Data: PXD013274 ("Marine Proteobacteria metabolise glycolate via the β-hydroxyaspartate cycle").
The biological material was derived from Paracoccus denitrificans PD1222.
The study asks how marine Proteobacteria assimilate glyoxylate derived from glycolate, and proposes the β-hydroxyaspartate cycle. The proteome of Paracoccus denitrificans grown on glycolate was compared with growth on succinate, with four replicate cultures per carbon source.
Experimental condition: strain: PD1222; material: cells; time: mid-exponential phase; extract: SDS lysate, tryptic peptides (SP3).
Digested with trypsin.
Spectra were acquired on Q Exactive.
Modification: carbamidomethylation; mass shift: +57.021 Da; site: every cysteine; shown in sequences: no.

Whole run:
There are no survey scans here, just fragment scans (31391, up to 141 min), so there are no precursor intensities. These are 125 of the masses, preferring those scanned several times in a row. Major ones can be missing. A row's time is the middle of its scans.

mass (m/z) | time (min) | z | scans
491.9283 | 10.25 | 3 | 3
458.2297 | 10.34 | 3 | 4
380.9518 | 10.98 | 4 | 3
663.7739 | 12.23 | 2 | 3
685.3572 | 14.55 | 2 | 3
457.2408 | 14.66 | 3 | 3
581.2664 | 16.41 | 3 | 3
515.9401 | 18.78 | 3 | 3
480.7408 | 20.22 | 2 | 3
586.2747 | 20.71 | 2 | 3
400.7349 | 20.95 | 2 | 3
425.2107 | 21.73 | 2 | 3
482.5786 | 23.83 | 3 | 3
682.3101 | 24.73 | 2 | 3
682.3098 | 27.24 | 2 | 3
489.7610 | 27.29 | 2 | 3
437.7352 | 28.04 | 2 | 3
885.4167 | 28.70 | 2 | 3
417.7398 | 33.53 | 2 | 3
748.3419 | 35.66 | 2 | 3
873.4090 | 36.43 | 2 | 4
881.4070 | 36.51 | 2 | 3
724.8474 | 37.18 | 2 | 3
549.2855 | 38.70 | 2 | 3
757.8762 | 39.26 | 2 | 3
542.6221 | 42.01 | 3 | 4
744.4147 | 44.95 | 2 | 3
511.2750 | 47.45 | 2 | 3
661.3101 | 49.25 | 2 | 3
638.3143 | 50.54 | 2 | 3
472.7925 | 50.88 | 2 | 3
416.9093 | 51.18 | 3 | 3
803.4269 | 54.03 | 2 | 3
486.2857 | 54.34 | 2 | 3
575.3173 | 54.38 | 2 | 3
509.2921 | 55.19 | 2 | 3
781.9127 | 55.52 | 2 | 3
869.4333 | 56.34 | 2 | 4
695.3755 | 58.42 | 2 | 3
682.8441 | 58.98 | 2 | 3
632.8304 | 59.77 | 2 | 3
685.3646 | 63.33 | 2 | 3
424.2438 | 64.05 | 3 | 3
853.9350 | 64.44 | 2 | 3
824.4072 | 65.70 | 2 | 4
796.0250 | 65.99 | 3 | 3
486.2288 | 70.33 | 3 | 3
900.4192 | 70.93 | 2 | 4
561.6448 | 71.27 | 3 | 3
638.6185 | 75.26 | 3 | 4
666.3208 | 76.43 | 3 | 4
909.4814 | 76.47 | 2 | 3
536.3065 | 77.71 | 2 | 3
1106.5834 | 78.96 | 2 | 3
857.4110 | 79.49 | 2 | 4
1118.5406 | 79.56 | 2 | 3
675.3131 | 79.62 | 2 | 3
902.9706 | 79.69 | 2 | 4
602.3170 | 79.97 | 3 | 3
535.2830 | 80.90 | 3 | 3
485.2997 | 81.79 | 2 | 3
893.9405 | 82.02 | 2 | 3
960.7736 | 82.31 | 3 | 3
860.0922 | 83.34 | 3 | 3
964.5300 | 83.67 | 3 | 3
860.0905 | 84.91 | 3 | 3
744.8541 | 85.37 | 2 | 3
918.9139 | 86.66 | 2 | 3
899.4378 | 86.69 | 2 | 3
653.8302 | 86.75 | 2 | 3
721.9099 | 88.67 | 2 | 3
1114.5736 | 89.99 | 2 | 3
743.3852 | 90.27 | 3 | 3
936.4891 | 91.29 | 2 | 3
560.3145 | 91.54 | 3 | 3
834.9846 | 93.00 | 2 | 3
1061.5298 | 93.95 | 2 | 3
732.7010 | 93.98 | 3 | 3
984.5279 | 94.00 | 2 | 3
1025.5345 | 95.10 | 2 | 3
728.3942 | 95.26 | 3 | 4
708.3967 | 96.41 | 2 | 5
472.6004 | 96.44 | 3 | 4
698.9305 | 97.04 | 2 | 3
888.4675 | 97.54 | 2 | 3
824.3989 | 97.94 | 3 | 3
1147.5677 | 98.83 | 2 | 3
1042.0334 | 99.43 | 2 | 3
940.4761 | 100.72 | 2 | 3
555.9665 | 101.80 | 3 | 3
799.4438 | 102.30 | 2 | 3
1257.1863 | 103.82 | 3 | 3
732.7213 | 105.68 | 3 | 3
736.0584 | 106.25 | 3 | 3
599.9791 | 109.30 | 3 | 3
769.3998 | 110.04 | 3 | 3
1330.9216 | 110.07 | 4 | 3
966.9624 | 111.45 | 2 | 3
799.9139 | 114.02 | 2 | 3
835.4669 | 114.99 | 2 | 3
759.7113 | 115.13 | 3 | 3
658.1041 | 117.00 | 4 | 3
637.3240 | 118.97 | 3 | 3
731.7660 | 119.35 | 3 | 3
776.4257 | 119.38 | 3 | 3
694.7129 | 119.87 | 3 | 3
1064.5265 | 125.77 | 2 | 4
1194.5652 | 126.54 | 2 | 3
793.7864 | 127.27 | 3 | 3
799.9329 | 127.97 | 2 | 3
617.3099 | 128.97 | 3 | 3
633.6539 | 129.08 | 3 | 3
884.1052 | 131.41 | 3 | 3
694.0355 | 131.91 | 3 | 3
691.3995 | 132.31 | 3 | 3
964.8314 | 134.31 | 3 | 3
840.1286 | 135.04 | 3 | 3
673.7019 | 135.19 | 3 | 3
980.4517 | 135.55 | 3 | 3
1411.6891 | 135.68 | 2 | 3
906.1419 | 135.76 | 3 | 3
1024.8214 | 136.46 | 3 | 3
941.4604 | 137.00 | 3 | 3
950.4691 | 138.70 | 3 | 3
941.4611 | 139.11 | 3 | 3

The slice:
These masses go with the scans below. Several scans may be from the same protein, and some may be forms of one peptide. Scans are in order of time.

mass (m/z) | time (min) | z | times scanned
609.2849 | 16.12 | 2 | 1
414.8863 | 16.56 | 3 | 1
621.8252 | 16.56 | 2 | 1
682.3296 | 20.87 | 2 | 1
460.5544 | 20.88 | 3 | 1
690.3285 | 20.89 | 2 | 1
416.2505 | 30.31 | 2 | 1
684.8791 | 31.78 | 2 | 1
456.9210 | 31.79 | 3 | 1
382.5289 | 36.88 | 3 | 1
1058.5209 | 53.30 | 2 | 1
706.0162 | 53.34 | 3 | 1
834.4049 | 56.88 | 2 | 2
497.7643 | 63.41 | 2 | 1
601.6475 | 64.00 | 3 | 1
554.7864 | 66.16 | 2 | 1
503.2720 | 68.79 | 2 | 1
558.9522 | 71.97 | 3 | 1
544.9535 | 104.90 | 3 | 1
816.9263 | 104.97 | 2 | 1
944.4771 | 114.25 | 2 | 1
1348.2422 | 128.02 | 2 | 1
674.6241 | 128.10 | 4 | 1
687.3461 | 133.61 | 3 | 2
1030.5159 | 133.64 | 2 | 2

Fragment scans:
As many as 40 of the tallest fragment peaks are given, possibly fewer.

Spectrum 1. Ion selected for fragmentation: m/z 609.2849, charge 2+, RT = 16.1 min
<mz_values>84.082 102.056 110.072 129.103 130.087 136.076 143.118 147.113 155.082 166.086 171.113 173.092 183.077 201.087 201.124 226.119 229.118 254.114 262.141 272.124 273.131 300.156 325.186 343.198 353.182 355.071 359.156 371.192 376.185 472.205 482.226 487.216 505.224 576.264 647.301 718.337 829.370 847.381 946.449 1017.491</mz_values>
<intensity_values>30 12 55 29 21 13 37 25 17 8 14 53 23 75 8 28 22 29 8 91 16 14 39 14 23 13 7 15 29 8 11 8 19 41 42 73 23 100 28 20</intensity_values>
What each peak is:
147.113	y1
262.141	y2
376.185	y3
505.224	y4
576.264	y5
647.301	y6
718.337	y7
847.381	y8
946.449	y9
1017.491	y10
201.087	b2
272.124	b3
371.192	b4
129.103	y1-H2O
130.087	y1-NH3
359.156	y3-NH3
487.216	y4-H2O
829.370	y8-H2O
183.077	b2-H2O
254.114	b3-H2O
353.182	b4-H2O
482.226	b5-H2O
102.056	a1
173.092	a2
343.198	a4
143.118	int. AV-CO
171.113	int. AV
201.124	int. VE-CO
229.118	int. VE
300.156	int. AVE
84.082	imm K-NH3
Assignment: EAAVEAAAENDK
Match probability: 0.99
Alternatives: -

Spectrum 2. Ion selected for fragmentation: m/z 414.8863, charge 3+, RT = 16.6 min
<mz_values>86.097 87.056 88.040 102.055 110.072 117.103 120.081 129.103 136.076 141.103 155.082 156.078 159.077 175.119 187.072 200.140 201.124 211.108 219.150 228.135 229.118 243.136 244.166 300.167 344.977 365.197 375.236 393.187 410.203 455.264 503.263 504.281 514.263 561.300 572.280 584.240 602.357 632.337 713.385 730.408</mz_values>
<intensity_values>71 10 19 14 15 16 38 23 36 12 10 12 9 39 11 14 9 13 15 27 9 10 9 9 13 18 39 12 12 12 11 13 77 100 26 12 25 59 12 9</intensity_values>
What each peak is:
175.119	y1
375.236	y3
504.281	y4
561.300	y5
632.337	y6
365.197	y7++
514.263	b5
87.056	a1
155.082	int. GP
159.077	int. GE-CO
187.072	int. GE
201.124	int. SL
86.097	imm L/I
88.040	imm D
102.055	imm E
Assignment: NKDVGPAGESLR
Match probability: 0.99
Alternatives: -

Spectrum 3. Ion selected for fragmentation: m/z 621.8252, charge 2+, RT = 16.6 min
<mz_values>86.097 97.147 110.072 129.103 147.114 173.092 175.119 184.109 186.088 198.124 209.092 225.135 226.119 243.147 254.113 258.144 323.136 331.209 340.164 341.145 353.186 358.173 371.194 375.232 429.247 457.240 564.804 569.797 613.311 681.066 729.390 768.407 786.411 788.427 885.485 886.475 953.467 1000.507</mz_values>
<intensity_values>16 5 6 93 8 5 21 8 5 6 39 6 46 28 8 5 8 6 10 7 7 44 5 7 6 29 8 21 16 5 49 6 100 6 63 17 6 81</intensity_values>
What each peak is:
175.119	y1
375.232	y3
729.390	y7
786.411	y8
885.485	y9
1000.507	y10
564.804	y11++
243.147	b2
358.173	b3
457.240	b4
768.407	y8-H2O
225.135	b2-H2O
226.119	b2-NH3
340.164	b3-H2O
341.145	b3-NH3
429.247	a4
613.311	precursor-NH3++
86.097	imm L/I
Assignment: NKDVGPAGESLR
Match probability: 0.99
Alternatives: -

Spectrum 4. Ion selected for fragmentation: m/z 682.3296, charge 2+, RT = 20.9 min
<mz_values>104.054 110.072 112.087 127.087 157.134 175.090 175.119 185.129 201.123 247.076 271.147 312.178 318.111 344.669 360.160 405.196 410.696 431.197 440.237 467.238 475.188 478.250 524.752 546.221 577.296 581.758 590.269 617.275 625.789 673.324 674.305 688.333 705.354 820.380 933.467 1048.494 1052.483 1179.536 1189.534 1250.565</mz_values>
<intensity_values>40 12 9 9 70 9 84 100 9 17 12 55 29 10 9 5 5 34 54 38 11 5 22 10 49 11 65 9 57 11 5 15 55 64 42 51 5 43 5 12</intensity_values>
What each peak is:
175.119	y1
312.178	y2
440.237	y3
577.296	y4
705.354	y5
820.380	y6
410.696	y6++
933.467	y7
467.238	y7++
1048.494	y8
524.752	y8++
1179.536	y9
590.269	y9++
1250.565	y10
625.789	y10++
185.129	b2
431.197	b4
1052.483	b9
1189.534	b10
688.333	y5-NH3
344.669	y5-NH3++
581.758	y9-NH3++
617.275	y10-NH3++
157.134	a2
673.324	precursor-H2O++
247.076	int. MD
318.111	int. AMD
360.160	int. MDL
475.188	int. MDLD
104.054	imm M
110.072	imm H
112.087	imm R-NH3
Assignment: IAMDLDQHQHR
Match probability: 0.99
Alternatives: -

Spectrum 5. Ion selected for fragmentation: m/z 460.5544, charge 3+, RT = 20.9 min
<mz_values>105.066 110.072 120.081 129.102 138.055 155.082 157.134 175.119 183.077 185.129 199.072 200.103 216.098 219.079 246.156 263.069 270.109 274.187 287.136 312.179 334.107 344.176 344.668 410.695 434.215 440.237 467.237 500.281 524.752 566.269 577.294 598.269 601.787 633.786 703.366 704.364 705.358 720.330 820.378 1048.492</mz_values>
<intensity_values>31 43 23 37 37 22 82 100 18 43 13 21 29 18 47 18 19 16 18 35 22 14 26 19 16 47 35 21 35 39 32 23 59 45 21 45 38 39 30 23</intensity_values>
Against scan 4, the neutral mass is about 16.00 Da heavier. Recurring here: that scan's y3, y4, y5, y6, y6++, y7++, y8 and y8++. Moved by the same mass, divided by the ion's charge: scan 4's y9++ to 598.269, y10++ to 633.786.
What each peak is:
175.119	y1
312.179	y2
440.237	y3
577.294	y4
705.358	y5
820.378	y6
410.695	y6++
467.237	y7++
1048.492	y8
524.752	y8++
598.269	y9++
633.786	y10++
185.129	b2
344.668	y5-NH3++
566.269	y9-CH4SO++
601.787	y10-CH4SO++
157.134	a2
219.079	int. AM[Oxidation]
263.069	int. M[Oxidation]D
334.107	int. AM[Oxidation]D
110.072	imm H
Assignment: IAM[Oxidation]DLDQHQHR
Match probability: 0.99
Alternatives: -

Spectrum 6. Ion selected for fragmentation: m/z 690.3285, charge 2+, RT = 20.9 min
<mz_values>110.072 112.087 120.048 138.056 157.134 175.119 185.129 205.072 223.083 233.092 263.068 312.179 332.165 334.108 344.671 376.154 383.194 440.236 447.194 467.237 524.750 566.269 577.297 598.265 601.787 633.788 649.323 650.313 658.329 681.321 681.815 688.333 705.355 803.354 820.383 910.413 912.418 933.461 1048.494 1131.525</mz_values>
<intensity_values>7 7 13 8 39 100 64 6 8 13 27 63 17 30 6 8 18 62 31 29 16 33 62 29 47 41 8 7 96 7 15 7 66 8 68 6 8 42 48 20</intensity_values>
The same neutral mass as scan 5, at another charge and at about the same time. Recurring here: scan 5's y4, y5, y6, y7++, y8, y8++, y9++ and y10++.
What each peak is:
175.119	y1
312.179	y2
440.236	y3
577.297	y4
705.355	y5
820.383	y6
933.461	y7
467.237	y7++
1048.494	y8
524.750	y8++
598.265	y9++
633.788	y10++
185.129	b2
332.165	b3
447.194	b4
803.354	b7
688.333	y5-NH3
344.671	y5-NH3++
1131.525	y9-CH4SO
566.269	y9-CH4SO++
601.787	y10-CH4SO++
383.194	b4-CH4SO
157.134	a2
658.329	precursor-CH4SO++
681.321	precursor-H2O++
681.815	precursor-NH3++
263.068	int. M[Oxidation]D
334.108	int. AM[Oxidation]D
376.154	int. M[Oxidation]DL
110.072	imm H
112.087	imm R-NH3
Assignment: IAM[Oxidation]DLDQHQHR
Match probability: 0.99
Alternatives: -

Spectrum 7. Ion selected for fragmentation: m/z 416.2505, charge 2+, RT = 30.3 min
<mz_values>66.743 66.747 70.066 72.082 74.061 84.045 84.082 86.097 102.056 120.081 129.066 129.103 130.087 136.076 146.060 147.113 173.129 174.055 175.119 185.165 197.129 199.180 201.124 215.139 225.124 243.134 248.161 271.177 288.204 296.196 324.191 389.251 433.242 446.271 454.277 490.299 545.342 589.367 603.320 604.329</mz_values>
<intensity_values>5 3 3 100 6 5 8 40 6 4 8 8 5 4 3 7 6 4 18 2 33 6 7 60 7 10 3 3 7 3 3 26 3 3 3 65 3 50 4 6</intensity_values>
What each peak is:
175.119	y1
288.204	y2
389.251	y3
490.299	y4
589.367	y5
243.134	b2
271.177	y2-NH3
225.124	b2-H2O
324.191	b3-H2O
102.056	a1
215.139	a2
173.129	int. VT-CO
201.124	int. VT
72.082	imm V
74.061	imm T
84.045	imm E-H2O
86.097	imm L/I
Assignment: EIVTTIR
Match probability: 0.99
Alternatives: -

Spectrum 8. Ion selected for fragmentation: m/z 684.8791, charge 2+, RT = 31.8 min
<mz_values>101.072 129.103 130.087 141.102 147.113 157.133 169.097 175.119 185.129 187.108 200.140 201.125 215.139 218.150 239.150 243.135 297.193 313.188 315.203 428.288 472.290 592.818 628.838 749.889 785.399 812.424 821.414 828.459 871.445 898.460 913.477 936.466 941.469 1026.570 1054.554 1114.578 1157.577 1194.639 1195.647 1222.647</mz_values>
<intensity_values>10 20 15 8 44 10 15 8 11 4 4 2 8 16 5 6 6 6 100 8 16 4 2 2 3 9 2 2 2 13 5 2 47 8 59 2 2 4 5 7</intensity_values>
What each peak is:
147.113	y1
218.150	y2
315.203	y3
428.288	y4
828.459	y7
592.818	y10++
185.129	b2
313.188	b3
812.424	b7
941.469	b8
1054.554	b9
1222.647	b11
129.103	y1-H2O
130.087	y1-NH3
200.140	y2-H2O
201.125	y2-NH3
297.193	y3-H2O
157.133	a2
913.477	a8
141.102	int. PA-CO
169.097	int. PA
215.139	int. EI-CO
243.135	int. EI
101.072	imm Q
Assignment: LAQIDRDEIPAK
Match probability: 0.99
Alternatives: -

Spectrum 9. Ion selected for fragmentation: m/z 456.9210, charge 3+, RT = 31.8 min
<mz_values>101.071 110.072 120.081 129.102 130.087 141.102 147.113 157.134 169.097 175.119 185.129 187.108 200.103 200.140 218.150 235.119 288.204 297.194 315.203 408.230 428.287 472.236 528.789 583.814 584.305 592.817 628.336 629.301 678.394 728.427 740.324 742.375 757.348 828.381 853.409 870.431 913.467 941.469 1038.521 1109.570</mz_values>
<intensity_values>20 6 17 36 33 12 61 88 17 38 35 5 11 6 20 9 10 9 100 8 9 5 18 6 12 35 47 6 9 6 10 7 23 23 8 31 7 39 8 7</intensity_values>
Same neutral mass as scan 8, at another charge and at about the same time. Shared peaks include scan 8's b2, b8, y1, y2, y3, y4 and y10++.
What each peak is:
147.113	y1
218.150	y2
315.203	y3
428.287	y4
528.789	y9++
592.817	y10++
628.336	y11++
185.129	b2
941.469	b8
129.102	y1-H2O
130.087	y1-NH3
200.140	y2-H2O
297.194	y3-H2O
583.814	y10-H2O++
584.305	y10-NH3++
157.134	a2
141.102	int. PA-CO
169.097	int. PA
200.103	int. AQ
101.071	imm Q
Assignment: LAQIDRDEIPAK
Match probability: 0.99
Alternatives: -

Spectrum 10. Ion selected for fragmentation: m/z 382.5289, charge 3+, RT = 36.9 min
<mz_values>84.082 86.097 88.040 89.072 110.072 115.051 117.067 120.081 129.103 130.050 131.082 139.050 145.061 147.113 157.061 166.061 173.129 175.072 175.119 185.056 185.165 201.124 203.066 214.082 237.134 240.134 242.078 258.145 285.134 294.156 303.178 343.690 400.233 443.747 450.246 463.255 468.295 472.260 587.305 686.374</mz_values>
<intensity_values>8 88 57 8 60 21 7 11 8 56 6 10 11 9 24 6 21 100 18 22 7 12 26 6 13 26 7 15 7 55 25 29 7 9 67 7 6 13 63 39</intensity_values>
What each peak is:
175.119	y1
303.178	y3
450.246	y4
587.305	y5
294.156	y5++
686.374	y6
343.690	y6++
400.233	y7++
443.747	y8++
472.260	y9++
203.066	b2
463.255	y9-H2O++
185.056	b2-H2O
242.078	b3-H2O
88.040	a1
175.072	a2
117.067	int. SG-CO
145.061	int. SG
173.129	int. SI-CO
201.124	int. SI
237.134	int. VH
240.134	int. GSI-H2O
258.145	int. GSI
285.134	int. HF
86.097	imm L/I
110.072	imm H
120.081	imm F
Assignment: DSGSIVHFGAR
Match probability: 0.99
Alternatives: -

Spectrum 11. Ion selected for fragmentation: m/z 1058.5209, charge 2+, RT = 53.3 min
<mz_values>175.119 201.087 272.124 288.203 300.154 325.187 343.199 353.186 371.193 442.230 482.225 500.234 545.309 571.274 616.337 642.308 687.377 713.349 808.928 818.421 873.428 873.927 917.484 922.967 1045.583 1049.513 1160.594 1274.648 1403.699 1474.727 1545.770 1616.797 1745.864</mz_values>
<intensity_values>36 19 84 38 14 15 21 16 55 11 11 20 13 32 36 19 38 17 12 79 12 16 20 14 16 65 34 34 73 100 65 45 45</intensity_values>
Compared with scan 1, this peptide measures about 898.47 Da heavier. Shared peaks include scan 1's b2, b3 and b4. Moved by the same mass: that scan's y1 to 1045.583 (y9 here), y2 to 1160.594 (y10 here), y3 to 1274.648 (y11 here), y4 to 1403.699 (y12 here), y5 to 1474.727 (y13 here).
What each peak is:
175.119	y1
288.203	y2
545.309	y4
616.337	y5
687.377	y6
818.421	y7
917.484	y8
1045.583	y9
1160.594	y10
1274.648	y11
1403.699	y12
1474.727	y13
1545.770	y14
1616.797	y15
1745.864	y16
873.428	y16++
922.967	y17++
201.087	b2
272.124	b3
371.193	b4
500.234	b5
571.274	b6
642.308	b7
713.349	b8
353.186	b4-H2O
482.225	b5-H2O
343.199	a4
1049.513	precursor-H2O++
300.154	int. AVE
442.230	int. AQEL
873.927	y16++ 13C
Assignment: EAAVEAAAENDKVMAAQELR
Match probability: 0.99
Alternatives: -

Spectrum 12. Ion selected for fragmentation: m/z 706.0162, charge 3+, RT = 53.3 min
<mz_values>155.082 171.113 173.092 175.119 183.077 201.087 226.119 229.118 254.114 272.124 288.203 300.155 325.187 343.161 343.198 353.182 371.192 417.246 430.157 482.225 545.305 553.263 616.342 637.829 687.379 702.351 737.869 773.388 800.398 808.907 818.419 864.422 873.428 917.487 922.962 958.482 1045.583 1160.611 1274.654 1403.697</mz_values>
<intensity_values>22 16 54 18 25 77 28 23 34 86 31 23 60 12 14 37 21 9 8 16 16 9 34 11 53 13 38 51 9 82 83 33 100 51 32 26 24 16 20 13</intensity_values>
The same neutral mass as scan 11, at another charge and at about the same time. Recurring here: scan 11's y7, y8, y9, y10, y11, y12, y16++ and y17++.
What each peak is:
175.119	y1
288.203	y2
417.246	y3
545.305	y4
616.342	y5
687.379	y6
818.419	y7
917.487	y8
1045.583	y9
1160.611	y10
1274.654	y11
637.829	y11++
1403.697	y12
702.351	y12++
737.869	y13++
773.388	y14++
808.907	y15++
873.428	y16++
922.962	y17++
958.482	y18++
201.087	b2
272.124	b3
371.192	b4
864.422	y16-H2O++
183.077	b2-H2O
254.114	b3-H2O
353.182	b4-H2O
482.225	b5-H2O
553.263	b6-H2O
173.092	a2
343.198	a4
171.113	int. AV
229.118	int. VE
300.155	int. AVE
343.161	int. EAAA
430.157	int. AEND
Assignment: EAAVEAAAENDKVMAAQELR
Match probability: 0.99
Alternatives: -

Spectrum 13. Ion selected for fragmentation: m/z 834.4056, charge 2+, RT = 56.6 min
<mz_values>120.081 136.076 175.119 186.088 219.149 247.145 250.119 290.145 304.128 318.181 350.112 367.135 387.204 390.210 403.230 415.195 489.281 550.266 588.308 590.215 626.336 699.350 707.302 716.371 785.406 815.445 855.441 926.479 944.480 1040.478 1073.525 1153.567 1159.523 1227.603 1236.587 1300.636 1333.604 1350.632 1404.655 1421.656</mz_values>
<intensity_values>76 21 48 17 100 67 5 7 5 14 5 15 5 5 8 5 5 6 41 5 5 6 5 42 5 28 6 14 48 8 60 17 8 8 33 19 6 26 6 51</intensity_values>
What each peak is:
175.119	y1
290.145	y2
403.230	y3
588.308	y5
716.371	y6
815.445	y7
944.480	y8
1073.525	y9
1236.587	y10
1350.632	y11
1421.656	y12
247.145	b2
318.181	b3
699.350	y6-NH3
926.479	y8-H2O
1333.604	y11-NH3
415.195	b4-NH3
707.302	b6-NH3
219.149	a2
186.088	int. AN
120.081	imm F
136.076	imm Y
Assignment: FVANYEEVQGQIDR
Match probability: 0.99
Alternatives: -

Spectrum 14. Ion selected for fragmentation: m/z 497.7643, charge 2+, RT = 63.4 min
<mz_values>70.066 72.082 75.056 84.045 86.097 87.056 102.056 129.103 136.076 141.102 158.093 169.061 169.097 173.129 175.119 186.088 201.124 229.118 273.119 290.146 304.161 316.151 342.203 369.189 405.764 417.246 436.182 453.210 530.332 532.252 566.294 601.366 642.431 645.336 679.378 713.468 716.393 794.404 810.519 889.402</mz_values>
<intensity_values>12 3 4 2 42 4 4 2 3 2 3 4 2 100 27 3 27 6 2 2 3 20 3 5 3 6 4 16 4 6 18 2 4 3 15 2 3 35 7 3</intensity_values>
What each peak is:
175.119	y1
290.146	y2
453.210	y3
566.294	y4
679.378	y5
794.404	y6
201.124	b2
316.151	b3
158.093	y1-NH3
273.119	y2-NH3
436.182	y3-NH3
173.129	a2
229.118	int. LD
342.203	int. LDL
86.097	imm L/I
136.076	imm Y
Assignment: SLDLLYDR
Match probability: 0.99
Alternatives: -
Another precursor seems to contribute: RPDYLEDALIER, 3+, precursor 497.26. Ions: y2 304.161, b3 369.189, y3 417.246, y4 530.332, b4 532.252, y5 601.366, b5 645.336, y6 716.393, b7 889.402

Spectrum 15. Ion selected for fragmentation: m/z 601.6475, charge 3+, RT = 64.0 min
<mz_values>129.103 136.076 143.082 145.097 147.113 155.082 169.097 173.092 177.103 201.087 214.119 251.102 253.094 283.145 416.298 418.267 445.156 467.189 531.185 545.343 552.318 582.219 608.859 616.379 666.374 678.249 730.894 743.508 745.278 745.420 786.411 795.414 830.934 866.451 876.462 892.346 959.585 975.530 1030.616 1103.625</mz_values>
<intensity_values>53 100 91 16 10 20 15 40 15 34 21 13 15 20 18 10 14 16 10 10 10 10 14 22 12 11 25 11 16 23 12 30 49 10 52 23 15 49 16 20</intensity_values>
What each peak is:
147.113	y1
416.298	y3
545.343	y4
616.379	y5
745.420	y6
876.462	y7
975.530	y8
1103.625	y9
552.318	y9++
608.859	y10++
666.374	y11++
730.894	y12++
795.414	y13++
830.934	y14++
866.451	y15++
143.082	b2
214.119	b3
129.103	y1-H2O
786.411	y13-H2O++
173.092	int. AE-CO
201.087	int. AE
445.156	int. AEED
Assignment: AAAEEDLKVMEAELRK
Match probability: 0.99
Alternatives: -

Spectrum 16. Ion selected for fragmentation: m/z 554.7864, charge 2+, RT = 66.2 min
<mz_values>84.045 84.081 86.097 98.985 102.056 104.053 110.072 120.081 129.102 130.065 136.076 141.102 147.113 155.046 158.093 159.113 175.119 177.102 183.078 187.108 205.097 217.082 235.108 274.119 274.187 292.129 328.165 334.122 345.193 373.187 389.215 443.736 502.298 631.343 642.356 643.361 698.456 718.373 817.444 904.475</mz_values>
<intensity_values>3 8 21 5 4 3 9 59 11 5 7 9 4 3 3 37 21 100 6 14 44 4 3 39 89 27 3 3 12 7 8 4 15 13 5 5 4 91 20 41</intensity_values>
What each peak is:
175.119	y1
274.187	y2
389.215	y3
502.298	y4
631.343	y5
718.373	y6
817.444	y7
904.475	y8
205.097	b2
292.129	b3
158.093	y1-NH3
443.736	y8-H2O++
274.119	b3-H2O
373.187	b4-H2O
177.102	a2
159.113	int. SV-CO
187.108	int. SV
217.082	int. SE
235.108	int. FS
84.045	imm E-H2O
86.097	imm L/I
102.056	imm E
120.081	imm F
Assignment: GFSVSELDVR
Match probability: 0.99
Alternatives: -

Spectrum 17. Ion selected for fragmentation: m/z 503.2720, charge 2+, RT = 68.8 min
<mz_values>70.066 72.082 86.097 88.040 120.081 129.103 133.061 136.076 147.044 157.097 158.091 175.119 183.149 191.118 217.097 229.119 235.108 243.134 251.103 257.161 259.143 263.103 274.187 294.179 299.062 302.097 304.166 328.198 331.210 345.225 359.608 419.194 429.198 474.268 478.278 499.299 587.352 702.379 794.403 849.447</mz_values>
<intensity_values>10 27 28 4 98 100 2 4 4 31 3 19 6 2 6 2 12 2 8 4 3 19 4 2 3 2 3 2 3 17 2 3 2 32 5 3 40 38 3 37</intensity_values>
What each peak is:
175.119	y1
274.187	y2
345.225	y3
474.268	y4
587.352	y5
294.179	y5++
702.379	y6
849.447	y7
157.097	b2
304.166	b3
419.194	b4
158.091	y1-NH3
257.161	y2-NH3
328.198	y3-NH3
129.103	a2
229.119	int. DI
235.108	int. FD-CO
243.134	int. IE
263.103	int. FD
429.198	int. DIEA
72.082	imm V
86.097	imm L/I
88.040	imm D
120.081	imm F
Assignment: GVFDIEAVR
Match probability: 0.99
Alternatives: -

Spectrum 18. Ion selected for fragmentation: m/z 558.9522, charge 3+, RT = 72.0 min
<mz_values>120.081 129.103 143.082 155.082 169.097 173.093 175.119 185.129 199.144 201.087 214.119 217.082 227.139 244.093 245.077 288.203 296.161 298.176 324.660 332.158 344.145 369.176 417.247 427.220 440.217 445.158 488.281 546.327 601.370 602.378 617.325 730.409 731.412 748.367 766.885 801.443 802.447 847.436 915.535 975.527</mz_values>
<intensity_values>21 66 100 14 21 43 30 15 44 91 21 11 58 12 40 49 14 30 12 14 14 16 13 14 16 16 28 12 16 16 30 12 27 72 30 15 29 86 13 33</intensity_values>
Relative to scan 15, this peptide measures about 128.09 Da lighter. Shared peaks include that scan's b2 and b3. Moved by the same mass: scan 15's y3 to 288.203 (y2 here), y4 to 417.247 (y3 here), y5 to 488.281 (y4 here), y6 to 617.325 (y5 here), y7 to 748.367 (y6 here).
What each peak is:
175.119	y1
288.203	y2
417.247	y3
488.281	y4
617.325	y5
748.367	y6
847.436	y7
975.527	y8
766.885	y13++
143.082	b2
214.119	b3
173.093	int. AE-CO
201.087	int. AE
217.082	int. ED-CO
245.077	int. ED
445.158	int. AEED
Assignment: AAAEEDLKVMEAELR
Match probability: 0.99
Alternatives: -

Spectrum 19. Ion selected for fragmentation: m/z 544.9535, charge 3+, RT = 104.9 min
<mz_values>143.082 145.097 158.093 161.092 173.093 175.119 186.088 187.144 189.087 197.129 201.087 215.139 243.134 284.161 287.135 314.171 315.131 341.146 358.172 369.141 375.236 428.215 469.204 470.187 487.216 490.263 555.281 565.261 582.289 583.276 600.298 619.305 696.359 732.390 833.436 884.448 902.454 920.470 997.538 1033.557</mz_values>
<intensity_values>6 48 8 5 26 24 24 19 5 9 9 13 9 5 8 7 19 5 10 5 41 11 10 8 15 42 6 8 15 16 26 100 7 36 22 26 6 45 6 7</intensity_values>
What each peak is:
175.119	y1
375.236	y3
490.263	y4
619.305	y5
732.390	y6
833.436	y7
920.470	y8
1033.557	y9
173.093	b2
287.135	b3
358.172	b4
487.216	b5
600.298	b6
158.093	y1-NH3
902.454	y8-H2O
341.146	b4-NH3
469.204	b5-H2O
470.187	b5-NH3
582.289	b6-H2O
583.276	b6-NH3
696.359	b7-NH3
145.097	a2
161.092	int. ST-CO
186.088	int. AN
187.144	int. TI-CO
189.087	int. ST
197.129	int. TI-H2O
201.087	int. AE
215.139	int. TI
243.134	int. EL
314.171	int. AEL
315.131	int. NAE
428.215	int. NAEL
Assignment: TANAELISTIEDSLR
Match probability: 0.99
Alternatives: -

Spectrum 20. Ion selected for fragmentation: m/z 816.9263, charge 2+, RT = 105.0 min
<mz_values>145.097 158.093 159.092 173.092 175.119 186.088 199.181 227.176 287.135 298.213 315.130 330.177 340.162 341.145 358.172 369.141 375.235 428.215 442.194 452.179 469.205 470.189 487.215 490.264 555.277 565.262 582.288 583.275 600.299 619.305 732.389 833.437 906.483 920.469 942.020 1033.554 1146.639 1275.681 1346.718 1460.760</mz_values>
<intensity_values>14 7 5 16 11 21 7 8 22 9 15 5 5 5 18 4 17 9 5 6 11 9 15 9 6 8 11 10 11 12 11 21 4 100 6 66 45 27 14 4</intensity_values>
Same neutral mass as scan 19, in a different charge state and at about the same time. Shared peaks include scan 19's y1, y3, y4, y5, y6, y7, y8 and y9.
What each peak is:
175.119	y1
375.235	y3
490.264	y4
619.305	y5
732.389	y6
833.437	y7
920.469	y8
1033.554	y9
1146.639	y10
1275.681	y11
1346.718	y12
1460.760	y13
173.092	b2
287.135	b3
358.172	b4
487.215	b5
600.299	b6
158.093	y1-NH3
340.162	b4-H2O
341.145	b4-NH3
469.205	b5-H2O
470.189	b5-NH3
582.288	b6-H2O
583.275	b6-NH3
145.097	a2
330.177	a4
186.088	int. AN
199.181	int. LI-CO
227.176	int. LI
315.130	int. NAE
428.215	int. NAEL
Assignment: TANAELISTIEDSLR
Match probability: 0.99
Alternatives: -

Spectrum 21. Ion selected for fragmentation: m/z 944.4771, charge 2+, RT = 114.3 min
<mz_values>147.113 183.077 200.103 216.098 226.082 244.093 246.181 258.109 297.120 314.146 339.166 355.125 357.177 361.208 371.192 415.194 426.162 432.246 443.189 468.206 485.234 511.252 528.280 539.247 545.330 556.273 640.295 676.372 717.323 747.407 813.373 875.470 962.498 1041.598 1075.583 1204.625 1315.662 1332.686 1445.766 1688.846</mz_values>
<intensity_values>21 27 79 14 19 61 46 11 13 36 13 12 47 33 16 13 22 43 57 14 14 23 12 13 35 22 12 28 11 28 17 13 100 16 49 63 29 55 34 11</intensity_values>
What each peak is:
147.113	y1
246.181	y2
361.208	y3
432.246	y4
545.330	y5
676.372	y6
747.407	y7
875.470	y8
962.498	y9
1075.583	y10
1204.625	y11
1332.686	y12
1445.766	y13
1688.846	y15
200.103	b2
314.146	b3
443.189	b4
556.273	b5
813.373	b7
1315.662	y12-NH3
183.077	b2-NH3
297.120	b3-NH3
426.162	b4-NH3
539.247	b5-NH3
415.194	a4
528.280	a5
216.098	int. SQ
226.082	int. NE-H2O
244.093	int. NE
258.109	int. QE
339.166	int. NEL-H2O
357.177	int. NEL
371.192	int. ELQ
485.234	int. QNEL
Assignment: AQNELQEISQAMLADVK
Match probability: 0.99
Alternatives: -

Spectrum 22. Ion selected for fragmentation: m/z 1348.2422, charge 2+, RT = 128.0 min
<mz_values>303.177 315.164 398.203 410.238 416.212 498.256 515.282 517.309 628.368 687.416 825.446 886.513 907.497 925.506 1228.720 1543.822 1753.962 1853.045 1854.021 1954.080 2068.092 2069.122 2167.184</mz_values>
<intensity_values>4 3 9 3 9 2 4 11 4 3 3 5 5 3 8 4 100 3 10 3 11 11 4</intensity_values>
What each peak is:
303.177	y2
517.309	y4
687.416	y6
886.513	y8
1543.822	y13
1753.962	y15
1853.045	y16
1954.080	y17
2167.184	y19
315.164	b3
416.212	b4
628.368	b6
398.203	b4-H2O
825.446	b8-H2O
925.506	b9-NH3
Assignment: INSTLVNTVPLWETQLAQAVTIQR
Match probability: 0.99
Alternatives: -

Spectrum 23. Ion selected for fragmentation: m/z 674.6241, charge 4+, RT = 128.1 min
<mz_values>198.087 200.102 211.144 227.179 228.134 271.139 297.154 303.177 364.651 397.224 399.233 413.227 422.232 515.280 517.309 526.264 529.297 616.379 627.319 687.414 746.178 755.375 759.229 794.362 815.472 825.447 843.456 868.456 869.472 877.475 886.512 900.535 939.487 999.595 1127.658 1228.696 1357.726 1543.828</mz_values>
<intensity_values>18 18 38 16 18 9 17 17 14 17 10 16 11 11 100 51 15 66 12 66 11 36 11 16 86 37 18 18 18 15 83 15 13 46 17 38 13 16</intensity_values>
The same neutral mass as scan 22, at another charge and at about the same time. Recurring here: scan 22's y2, y4, y6, y8 and y13.
What each peak is:
303.177	y2
517.309	y4
616.379	y5
687.414	y6
815.472	y7
886.512	y8
999.595	y9
1127.658	y10
1228.696	y11
1357.726	y12
1543.828	y13
877.475	y15++
228.134	b2
529.297	b5
843.456	b8
399.233	y3-NH3
869.472	y8-NH3
297.154	b3-H2O
825.447	b8-H2O
200.102	int. AQ
211.144	int. PL
271.139	int. AQA
397.224	int. PLW
526.264	int. PLWE
755.375	int. PLWETQ
Assignment: INSTLVNTVPLWETQLAQAVTIQR
Match probability: 0.99
Alternatives: -

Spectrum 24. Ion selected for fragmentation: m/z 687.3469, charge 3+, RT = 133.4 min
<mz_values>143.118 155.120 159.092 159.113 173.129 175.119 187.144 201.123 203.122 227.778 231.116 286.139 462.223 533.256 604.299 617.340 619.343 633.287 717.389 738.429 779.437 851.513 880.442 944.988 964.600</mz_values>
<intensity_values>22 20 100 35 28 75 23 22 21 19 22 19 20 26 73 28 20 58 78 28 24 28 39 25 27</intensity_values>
What each peak is:
462.223	y4
533.256	y5
604.299	y6
717.389	y7
880.442	y8
187.144	a2
Assignment: TLNFYDELALYIAAGEEK
Match probability: 0.90
Alternatives: -

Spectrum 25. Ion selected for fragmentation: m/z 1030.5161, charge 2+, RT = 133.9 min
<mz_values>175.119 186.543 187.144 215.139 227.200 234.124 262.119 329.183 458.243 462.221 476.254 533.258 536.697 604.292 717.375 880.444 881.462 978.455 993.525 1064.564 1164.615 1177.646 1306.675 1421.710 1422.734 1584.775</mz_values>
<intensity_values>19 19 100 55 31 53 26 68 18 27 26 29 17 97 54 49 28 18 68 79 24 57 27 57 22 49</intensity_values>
Same neutral mass as scan 24, at another charge. The peaks in common include that scan's y4, y5, y6, y7 and y8.
What each peak is:
462.221	y4
533.258	y5
604.292	y6
717.375	y7
880.444	y8
993.525	y9
1064.564	y10
1177.646	y11
1306.675	y12
1421.710	y13
1584.775	y14
215.139	b2
329.183	b3
476.254	b4
458.243	b4-H2O
978.455	b8-H2O
187.144	a2
234.124	int. NF-CO
262.119	int. NF
Assignment: TLNFYDELALYIAAGEEK
Match probability: 0.99
Alternatives: -

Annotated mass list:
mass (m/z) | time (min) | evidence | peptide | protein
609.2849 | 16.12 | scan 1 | EAAVEAAAENDK | Toxic anion resistance family protein (A1B691)
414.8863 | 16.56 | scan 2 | NKDVGPAGESLR | Toxic anion resistance family protein (A1B691)
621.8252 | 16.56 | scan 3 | NKDVGPAGESLR | Toxic anion resistance family protein (A1B691)
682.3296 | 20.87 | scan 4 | IAMDLDQHQHR | Toxic anion resistance family protein (A1B691)
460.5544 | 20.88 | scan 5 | IAM[Oxidation]DLDQHQHR | Toxic anion resistance family protein (A1B691)
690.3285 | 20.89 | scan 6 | IAM[Oxidation]DLDQHQHR | Toxic anion resistance family protein (A1B691)
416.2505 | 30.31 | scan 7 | EIVTTIR | Toxic anion resistance family protein (A1B691)
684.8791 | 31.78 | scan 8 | LAQIDRDEIPAK | Toxic anion resistance family protein (A1B691)
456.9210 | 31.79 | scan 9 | LAQIDRDEIPAK | Toxic anion resistance family protein (A1B691)
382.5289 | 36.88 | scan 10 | DSGSIVHFGAR | Toxic anion resistance family protein (A1B691)
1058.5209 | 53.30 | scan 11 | EAAVEAAAENDKVMAAQELR | Toxic anion resistance family protein (A1B691)
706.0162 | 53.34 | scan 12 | EAAVEAAAENDKVMAAQELR | Toxic anion resistance family protein (A1B691)
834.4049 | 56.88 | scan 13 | FVANYEEVQGQIDR | Toxic anion resistance family protein (A1B691)
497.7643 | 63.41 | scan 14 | SLDLLYDR | Toxic anion resistance family protein (A1B691)
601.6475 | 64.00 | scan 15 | AAAEEDLKVMEAELRK | Toxic anion resistance family protein (A1B691)
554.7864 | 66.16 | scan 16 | GFSVSELDVR | Toxic anion resistance family protein (A1B691)
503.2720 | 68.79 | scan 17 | GVFDIEAVR | Toxic anion resistance family protein (A1B691)
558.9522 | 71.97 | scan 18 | AAAEEDLKVMEAELR | Toxic anion resistance family protein (A1B691)
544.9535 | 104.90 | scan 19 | TANAELISTIEDSLR | Toxic anion resistance family protein (A1B691)
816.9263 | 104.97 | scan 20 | TANAELISTIEDSLR | Toxic anion resistance family protein (A1B691)
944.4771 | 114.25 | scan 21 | AQNELQEISQAMLADVK | Toxic anion resistance family protein (A1B691)
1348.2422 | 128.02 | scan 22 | INSTLVNTVPLWETQLAQAVTIQR | Toxic anion resistance family protein (A1B691)
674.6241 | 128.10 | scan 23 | INSTLVNTVPLWETQLAQAVTIQR | Toxic anion resistance family protein (A1B691)
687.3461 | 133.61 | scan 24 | TLNFYDELALYIAAGEEK | Toxic anion resistance family protein (A1B691)
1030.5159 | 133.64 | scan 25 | TLNFYDELALYIAAGEEK | Toxic anion resistance family protein (A1B691)

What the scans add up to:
- Scans 1, 2, 3, 4, 5, 6, 7, 8, 9, 10, 11, 12, 13, 14, 15, 16, 17, 18, 19, 20, 21, 22, 23, 24 and 25: 17 peptides of Toxic anion resistance family protein (Pden_2951, A1B691). These scans cover residues 62-118, 137-161, 168-225, 269-292, 332-355 and 365-380 of its 397 residues.